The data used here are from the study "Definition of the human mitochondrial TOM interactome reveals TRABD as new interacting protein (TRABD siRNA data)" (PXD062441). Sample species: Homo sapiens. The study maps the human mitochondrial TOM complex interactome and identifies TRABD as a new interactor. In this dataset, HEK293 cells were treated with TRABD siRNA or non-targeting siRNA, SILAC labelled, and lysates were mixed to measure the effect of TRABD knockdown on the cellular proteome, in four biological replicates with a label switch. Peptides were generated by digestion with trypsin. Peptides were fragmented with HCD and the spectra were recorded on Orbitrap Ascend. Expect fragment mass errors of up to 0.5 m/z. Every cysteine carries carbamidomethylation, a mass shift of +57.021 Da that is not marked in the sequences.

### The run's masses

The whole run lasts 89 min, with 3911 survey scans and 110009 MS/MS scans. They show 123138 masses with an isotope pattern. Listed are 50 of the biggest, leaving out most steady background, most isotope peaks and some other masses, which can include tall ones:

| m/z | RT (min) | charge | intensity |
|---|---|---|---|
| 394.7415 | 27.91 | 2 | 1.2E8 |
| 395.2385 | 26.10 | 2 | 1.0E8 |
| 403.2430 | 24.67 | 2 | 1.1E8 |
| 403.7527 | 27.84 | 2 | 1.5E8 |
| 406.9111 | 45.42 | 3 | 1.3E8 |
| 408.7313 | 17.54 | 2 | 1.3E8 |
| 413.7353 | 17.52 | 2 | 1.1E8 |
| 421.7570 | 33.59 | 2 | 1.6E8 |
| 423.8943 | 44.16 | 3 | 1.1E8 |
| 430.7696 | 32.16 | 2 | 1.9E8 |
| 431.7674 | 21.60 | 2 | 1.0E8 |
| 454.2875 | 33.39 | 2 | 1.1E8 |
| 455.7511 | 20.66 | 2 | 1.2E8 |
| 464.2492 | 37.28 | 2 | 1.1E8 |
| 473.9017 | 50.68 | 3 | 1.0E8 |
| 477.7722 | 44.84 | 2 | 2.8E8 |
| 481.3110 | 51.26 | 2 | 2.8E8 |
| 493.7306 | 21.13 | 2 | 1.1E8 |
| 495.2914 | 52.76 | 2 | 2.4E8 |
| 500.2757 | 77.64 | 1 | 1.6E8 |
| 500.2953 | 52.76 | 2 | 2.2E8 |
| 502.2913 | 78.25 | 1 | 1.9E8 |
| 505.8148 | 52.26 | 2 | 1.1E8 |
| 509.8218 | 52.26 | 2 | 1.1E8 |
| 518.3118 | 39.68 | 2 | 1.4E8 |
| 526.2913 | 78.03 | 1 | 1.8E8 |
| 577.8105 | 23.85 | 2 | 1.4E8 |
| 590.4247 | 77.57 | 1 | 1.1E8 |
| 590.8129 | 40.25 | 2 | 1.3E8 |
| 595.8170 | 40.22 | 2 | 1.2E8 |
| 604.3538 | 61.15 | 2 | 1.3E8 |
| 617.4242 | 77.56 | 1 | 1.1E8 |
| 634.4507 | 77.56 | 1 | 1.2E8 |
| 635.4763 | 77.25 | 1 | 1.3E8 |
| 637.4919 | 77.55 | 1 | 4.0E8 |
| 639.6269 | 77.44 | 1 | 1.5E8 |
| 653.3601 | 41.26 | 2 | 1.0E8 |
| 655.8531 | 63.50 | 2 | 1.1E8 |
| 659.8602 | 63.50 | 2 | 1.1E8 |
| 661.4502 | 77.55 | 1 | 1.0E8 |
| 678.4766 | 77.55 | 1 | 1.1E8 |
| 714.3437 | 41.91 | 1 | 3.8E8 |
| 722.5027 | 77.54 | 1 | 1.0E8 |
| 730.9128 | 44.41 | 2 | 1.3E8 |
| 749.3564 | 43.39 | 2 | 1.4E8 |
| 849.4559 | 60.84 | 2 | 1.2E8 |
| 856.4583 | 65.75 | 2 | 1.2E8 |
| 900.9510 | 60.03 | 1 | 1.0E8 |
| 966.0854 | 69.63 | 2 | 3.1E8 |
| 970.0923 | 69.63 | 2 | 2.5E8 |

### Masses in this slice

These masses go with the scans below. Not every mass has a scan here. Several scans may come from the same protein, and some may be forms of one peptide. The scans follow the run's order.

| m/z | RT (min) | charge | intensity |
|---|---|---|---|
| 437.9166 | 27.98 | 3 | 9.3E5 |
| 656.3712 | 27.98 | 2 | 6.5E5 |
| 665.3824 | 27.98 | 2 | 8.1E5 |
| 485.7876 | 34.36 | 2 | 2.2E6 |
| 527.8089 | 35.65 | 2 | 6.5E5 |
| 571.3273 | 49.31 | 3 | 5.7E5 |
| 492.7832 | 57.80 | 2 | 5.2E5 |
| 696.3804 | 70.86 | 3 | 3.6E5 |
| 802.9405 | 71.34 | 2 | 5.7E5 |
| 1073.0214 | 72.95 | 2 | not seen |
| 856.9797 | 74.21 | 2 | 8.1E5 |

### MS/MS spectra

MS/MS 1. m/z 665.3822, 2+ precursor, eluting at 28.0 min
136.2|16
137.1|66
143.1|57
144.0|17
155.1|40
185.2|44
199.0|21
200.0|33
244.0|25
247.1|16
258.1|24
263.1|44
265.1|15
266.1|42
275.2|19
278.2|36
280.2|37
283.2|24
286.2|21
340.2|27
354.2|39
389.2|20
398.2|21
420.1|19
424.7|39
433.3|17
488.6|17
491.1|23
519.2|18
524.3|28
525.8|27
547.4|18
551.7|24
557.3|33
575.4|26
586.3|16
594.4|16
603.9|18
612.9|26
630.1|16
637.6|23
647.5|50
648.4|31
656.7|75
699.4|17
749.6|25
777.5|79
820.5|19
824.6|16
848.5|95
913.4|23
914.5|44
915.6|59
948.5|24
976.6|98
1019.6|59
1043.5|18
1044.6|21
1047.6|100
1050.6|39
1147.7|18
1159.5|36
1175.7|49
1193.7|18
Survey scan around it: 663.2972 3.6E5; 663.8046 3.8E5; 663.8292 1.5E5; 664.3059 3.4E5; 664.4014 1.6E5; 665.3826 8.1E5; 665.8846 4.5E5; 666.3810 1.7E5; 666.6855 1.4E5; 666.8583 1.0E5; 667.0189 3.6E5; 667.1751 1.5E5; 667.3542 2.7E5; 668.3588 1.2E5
Assigned peaks: 155.1 = y1, 283.2 = y2, 354.2 = y3, 824.6 = y8, 1050.6 = y10, 525.8 = y10++, 280.2 = b2, 777.5 = b7, 848.5 = b8, 976.6 = b9, 1047.6 = b10, 524.3 = b10++, 1175.7 = b11, 137.1 = y1-H2O, 263.1 = b2-NH3, 575.4 = b5-H2O, 948.5 = a9, 1147.7 = a11, 656.7 = precursor-H2O++
Top hit: LR(+10.01)PESALAQAQK(+8.01) (confident, 99%)

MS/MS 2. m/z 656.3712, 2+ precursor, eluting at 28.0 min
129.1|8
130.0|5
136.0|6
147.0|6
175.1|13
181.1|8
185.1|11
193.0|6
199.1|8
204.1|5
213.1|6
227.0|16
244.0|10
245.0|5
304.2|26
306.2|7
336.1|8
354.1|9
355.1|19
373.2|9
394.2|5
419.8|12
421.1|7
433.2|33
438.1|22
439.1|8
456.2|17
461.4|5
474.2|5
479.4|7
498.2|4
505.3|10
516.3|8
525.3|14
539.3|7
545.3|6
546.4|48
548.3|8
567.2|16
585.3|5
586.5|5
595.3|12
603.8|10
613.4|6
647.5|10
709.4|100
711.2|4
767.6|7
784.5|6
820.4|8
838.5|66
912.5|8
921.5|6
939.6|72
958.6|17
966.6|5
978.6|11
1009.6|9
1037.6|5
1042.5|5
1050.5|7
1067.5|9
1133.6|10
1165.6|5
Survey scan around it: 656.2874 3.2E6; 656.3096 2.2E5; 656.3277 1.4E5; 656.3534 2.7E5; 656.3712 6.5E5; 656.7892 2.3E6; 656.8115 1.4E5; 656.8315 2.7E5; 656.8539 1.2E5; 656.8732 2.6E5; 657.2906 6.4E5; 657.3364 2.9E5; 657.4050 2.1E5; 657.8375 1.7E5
Assigned peaks: 147.0 = y1, 474.2 = y4, 545.3 = y5, 1042.5 = y10, 767.6 = b7, 838.5 = b8, 419.8 = b8++, 966.6 = b9, 1037.6 = b10, 1165.6 = b11, 129.1 = y1-H2O, 456.2 = y4-H2O, 479.4 = b4-NH3, 820.4 = b8-H2O, 1009.6 = a10, 647.5 = precursor-H2O++
Top hit: LRPESALAQAQK (fairly confident, 90%)

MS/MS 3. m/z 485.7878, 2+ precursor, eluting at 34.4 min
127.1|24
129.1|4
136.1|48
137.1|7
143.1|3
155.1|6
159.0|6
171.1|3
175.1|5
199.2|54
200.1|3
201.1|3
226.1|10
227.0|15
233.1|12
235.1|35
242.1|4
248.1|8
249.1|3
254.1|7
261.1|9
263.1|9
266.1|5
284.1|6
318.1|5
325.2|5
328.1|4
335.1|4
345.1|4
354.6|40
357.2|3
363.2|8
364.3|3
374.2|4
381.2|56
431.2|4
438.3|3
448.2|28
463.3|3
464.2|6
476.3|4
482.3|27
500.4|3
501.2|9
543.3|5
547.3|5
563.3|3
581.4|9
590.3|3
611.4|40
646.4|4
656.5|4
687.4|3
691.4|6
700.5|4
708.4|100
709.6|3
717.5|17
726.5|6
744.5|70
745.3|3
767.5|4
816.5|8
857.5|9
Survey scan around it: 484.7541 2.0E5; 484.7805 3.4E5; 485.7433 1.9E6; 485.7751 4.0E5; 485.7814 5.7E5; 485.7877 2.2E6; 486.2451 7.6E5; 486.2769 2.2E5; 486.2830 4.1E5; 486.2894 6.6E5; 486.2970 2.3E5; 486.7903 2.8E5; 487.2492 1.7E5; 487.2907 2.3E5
Assigned peaks: 155.1 = y1, 284.1 = y2, 381.2 = y3, 482.3 = y4, 581.4 = y5, 744.5 = y6, 857.5 = y7, 227.0 = b2, 590.3 = b5, 687.4 = b6, 816.5 = b7, 363.2 = y3-H2O, 464.2 = y4-H2O, 726.5 = y6-H2O, 199.2 = a2, 136.1 = immonium Y, 745.3 = y6 isotope
Top hit: LIYVTPEK(+8.01) (confident, 98%)

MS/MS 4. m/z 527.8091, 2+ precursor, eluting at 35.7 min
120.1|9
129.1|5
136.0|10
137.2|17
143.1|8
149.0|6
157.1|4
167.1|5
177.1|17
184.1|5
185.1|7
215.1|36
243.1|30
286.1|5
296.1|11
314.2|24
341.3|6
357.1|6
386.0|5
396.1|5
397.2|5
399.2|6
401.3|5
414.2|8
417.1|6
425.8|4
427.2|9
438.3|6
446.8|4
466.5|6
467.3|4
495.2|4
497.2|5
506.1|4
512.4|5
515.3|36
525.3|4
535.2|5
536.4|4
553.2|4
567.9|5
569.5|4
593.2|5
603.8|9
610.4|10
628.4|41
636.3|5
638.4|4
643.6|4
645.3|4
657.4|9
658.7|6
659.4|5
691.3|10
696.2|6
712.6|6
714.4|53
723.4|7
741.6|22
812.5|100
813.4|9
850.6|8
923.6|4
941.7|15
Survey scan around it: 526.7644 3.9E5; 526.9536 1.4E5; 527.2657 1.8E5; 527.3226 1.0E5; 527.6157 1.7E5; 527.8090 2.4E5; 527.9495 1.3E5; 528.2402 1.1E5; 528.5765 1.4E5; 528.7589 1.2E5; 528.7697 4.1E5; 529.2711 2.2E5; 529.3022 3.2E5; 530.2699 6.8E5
Assigned peaks: 185.1 = y1, 414.2 = y3, 515.3 = y4, 628.4 = y5, 741.6 = y6, 812.5 = y7, 941.7 = y8, 243.1 = b2, 314.2 = b3, 427.2 = b4, 167.1 = y1-H2O, 396.1 = y3-H2O, 497.2 = y4-H2O, 610.4 = y5-H2O, 723.4 = y6-H2O, 923.6 = y8-H2O, 296.1 = b3-H2O, 215.1 = a2, 399.2 = a4, 512.4 = a5, 813.4 = y7 isotope
Top hit: LEALITQTR(+10.01) (confident, 99%)

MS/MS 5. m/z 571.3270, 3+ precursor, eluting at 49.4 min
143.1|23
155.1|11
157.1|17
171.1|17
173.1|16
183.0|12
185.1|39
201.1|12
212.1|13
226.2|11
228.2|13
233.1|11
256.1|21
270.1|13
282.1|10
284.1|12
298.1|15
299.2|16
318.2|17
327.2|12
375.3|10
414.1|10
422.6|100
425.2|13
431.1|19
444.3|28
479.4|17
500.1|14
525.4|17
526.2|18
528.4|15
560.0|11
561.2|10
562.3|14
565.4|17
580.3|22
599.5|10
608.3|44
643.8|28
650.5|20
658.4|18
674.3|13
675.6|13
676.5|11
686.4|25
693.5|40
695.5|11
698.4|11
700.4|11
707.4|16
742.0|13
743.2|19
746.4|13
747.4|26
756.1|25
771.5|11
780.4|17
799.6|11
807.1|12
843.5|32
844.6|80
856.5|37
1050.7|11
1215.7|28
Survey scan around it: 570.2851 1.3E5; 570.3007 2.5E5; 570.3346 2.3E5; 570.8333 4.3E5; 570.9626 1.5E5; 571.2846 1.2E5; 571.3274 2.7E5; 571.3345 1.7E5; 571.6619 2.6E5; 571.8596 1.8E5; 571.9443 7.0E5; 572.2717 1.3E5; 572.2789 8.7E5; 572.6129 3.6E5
Assigned peaks: 155.1 = y1, 284.1 = y2, 560.0 = y9++, 1215.7 = y10, 608.3 = y10++, 643.8 = y11++, 693.5 = y12++, 743.2 = y13++, 771.5 = y14++, 807.1 = y15++, 171.1 = b2, 228.2 = b3, 327.2 = b4, 695.5 = b8, 658.4 = b13++, 479.4 = b6-H2O, 565.4 = precursor-H2O+++
Top hit: VAGVVAPTLPR(+10.01)EDLEK(+8.01) (confident, 99%)

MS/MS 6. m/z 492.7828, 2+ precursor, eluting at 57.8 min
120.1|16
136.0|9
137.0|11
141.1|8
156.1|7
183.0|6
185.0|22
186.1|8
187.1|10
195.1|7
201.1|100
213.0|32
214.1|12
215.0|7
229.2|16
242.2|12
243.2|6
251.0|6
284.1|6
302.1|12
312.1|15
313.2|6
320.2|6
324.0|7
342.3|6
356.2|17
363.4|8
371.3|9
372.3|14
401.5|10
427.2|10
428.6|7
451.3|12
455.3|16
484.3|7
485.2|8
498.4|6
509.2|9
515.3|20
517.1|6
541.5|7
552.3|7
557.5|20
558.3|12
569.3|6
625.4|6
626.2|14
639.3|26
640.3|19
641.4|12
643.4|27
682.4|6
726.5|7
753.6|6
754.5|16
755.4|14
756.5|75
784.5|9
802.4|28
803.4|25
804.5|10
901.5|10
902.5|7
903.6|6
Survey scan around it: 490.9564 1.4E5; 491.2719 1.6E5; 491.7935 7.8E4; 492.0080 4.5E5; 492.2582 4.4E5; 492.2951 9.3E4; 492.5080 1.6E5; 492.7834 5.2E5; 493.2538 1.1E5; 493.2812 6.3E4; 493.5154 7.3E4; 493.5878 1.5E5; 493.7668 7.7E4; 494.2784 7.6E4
Assigned peaks: 302.1 = y2, 515.3 = y4, 643.4 = y5, 756.5 = y6, 229.2 = b2, 342.3 = b3, 498.4 = y4-NH3, 625.4 = y5-H2O, 201.1 = a2, 120.1 = immonium F
Top hit: DILQNVFK(+8.01) (confident, 99%)

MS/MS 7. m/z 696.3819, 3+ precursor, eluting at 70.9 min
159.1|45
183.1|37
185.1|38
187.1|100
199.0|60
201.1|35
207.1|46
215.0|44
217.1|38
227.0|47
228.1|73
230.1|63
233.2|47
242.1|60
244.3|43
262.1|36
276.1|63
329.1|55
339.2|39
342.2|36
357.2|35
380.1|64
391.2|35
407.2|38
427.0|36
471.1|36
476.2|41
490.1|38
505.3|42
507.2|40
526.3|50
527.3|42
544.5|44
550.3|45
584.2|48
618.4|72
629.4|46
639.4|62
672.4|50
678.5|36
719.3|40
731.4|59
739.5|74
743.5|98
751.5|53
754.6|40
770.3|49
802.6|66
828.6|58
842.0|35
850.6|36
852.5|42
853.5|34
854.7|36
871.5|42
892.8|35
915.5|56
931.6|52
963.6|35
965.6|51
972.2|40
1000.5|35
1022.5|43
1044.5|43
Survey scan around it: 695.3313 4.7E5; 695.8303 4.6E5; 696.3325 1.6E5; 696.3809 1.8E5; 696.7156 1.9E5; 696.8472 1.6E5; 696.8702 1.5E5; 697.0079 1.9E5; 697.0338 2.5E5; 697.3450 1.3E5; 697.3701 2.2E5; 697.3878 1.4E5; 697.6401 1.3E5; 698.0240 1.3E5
Assigned peaks: 276.1 = y2, 505.3 = y4, 618.4 = y5, 731.4 = y6, 802.6 = y7, 931.6 = y8, 1044.5 = y9, 743.5 = y13++, 828.6 = y15++, 972.2 = y18++, 1000.5 = y19++, 915.5 = b10
Top hit: SGGTEGLLAEKLEALITQTR (confident, 99%)

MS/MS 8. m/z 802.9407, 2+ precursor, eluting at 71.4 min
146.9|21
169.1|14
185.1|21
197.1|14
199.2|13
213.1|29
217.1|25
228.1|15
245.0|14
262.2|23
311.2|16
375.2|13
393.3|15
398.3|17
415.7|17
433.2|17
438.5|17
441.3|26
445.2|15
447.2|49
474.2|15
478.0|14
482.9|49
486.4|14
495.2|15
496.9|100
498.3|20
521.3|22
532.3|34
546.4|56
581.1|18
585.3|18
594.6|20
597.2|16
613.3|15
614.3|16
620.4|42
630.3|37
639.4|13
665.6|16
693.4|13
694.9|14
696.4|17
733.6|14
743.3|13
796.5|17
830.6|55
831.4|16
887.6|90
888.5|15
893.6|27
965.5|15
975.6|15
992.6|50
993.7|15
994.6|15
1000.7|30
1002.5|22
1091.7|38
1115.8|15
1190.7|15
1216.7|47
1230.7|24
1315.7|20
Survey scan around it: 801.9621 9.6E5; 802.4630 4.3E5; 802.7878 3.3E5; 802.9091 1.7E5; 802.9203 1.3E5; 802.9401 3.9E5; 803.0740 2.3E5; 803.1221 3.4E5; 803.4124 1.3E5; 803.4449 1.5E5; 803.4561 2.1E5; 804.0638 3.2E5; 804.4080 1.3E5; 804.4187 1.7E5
Assigned peaks: 486.4 = y4, 614.3 = y5, 1002.5 = y9, 1115.8 = y10, 1230.7 = y11, 262.2 = b2, 375.2 = b3, 1190.7 = b11, 398.3 = y3-NH3, 796.5 = y7-H2O, 245.0 = b2-NH3, 585.3 = b5-H2O
Top hit: FNLDLSTVTQAFLK(+8.01) (leaning, 80%)

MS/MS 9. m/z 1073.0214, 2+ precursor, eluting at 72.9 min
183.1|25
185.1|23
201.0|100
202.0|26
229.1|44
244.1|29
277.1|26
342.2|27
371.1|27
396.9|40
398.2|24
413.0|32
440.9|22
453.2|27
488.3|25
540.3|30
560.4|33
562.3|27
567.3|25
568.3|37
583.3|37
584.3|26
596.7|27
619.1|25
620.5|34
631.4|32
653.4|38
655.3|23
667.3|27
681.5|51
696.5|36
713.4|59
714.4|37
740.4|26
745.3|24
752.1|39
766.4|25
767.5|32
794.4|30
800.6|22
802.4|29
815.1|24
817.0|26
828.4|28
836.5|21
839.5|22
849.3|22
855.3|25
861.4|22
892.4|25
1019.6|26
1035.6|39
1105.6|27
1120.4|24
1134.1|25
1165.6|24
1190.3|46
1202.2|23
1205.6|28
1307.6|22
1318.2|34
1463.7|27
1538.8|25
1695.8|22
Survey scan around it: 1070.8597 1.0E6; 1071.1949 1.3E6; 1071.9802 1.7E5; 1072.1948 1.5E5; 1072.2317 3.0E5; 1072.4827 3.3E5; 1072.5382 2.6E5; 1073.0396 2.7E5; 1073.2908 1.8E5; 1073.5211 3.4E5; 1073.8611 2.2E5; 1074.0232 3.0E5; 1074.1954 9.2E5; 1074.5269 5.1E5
Assigned peaks: 185.1 = y1, 849.3 = y6, 1035.6 = y8, 1205.6 = y10, 1463.7 = y12, 583.3 = b5, 794.4 = b7-NH3
Top hit: ILLDQVEEAVADFDECIR(+10.01) (leaning, 80%)

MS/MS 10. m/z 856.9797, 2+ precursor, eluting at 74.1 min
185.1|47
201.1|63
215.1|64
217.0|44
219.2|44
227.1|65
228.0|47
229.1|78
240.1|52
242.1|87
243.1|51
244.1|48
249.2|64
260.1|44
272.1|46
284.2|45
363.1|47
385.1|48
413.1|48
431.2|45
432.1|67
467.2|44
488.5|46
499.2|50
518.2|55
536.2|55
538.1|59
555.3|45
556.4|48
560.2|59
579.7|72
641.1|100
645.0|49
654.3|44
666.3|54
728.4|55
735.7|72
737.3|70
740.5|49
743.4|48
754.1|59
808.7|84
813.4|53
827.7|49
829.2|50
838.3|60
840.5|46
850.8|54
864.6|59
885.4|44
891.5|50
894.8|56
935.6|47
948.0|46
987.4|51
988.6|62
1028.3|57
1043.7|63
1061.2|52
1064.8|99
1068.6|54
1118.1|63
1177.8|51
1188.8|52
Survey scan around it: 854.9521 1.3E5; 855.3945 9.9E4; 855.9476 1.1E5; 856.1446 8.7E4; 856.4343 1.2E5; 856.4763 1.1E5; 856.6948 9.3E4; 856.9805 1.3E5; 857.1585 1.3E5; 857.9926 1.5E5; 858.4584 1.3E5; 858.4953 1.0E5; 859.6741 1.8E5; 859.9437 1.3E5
Assigned peaks: 735.7 = y6, 864.6 = y7, 1064.8 = y9, 1177.8 = y10, 536.2 = b5, 431.2 = b4-H2O, 518.2 = b5-H2O, 249.2 = a2
Top hit: EFGDSLSLEILQIIK(+8.01) (tentative, 40%)

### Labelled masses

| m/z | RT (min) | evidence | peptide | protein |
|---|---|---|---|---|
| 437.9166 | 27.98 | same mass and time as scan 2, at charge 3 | LRPESALAQAQK | TOMM70 |
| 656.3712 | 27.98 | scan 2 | LRPESALAQAQK | TOMM70 |
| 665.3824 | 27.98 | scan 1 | LR(+10.01)PESALAQAQK(+8.01) | TOMM70 |
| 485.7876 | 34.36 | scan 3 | LIYVTPEK(+8.01) | RECQL (or a close relative) |
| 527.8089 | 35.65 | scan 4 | LEALITQTR(+10.01) | SRP68 |
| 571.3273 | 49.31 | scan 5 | VAGVVAPTLPR(+10.01)EDLEK(+8.01) | RECQL |
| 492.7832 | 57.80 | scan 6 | DILQNVFK(+8.01) | RECQL |
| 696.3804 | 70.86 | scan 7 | SGGTEGLLAEKLEALITQTR | SRP68 |
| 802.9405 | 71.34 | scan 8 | FNLDLSTVTQAFLK(+8.01) (uncertain) | TERF2IP, if the peptide is right |
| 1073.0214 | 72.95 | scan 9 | ILLDQVEEAVADFDECIR(+10.01) (uncertain) | TOMM70, if the peptide is right |
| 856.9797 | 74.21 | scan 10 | EFGDSLSLEILQIIK(+8.01) (only a guess) | SRP68, if the peptide is right |

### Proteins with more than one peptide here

- Scans 3, 5 and 6: 3 peptides of ATP-dependent DNA helicase Q1 (RECQL, P46063). These scans cover residues 81-88, 186-193 and 529-544 of its 649 residues. 1 of the peptides could also come from a close relative.
- Scans 4 and 7: 2 peptides of Signal recognition particle subunit SRP68 (SRP68, Q9UHB9). These scans cover residues 267-286 of its 627 residues. Scan 10 may belong here too.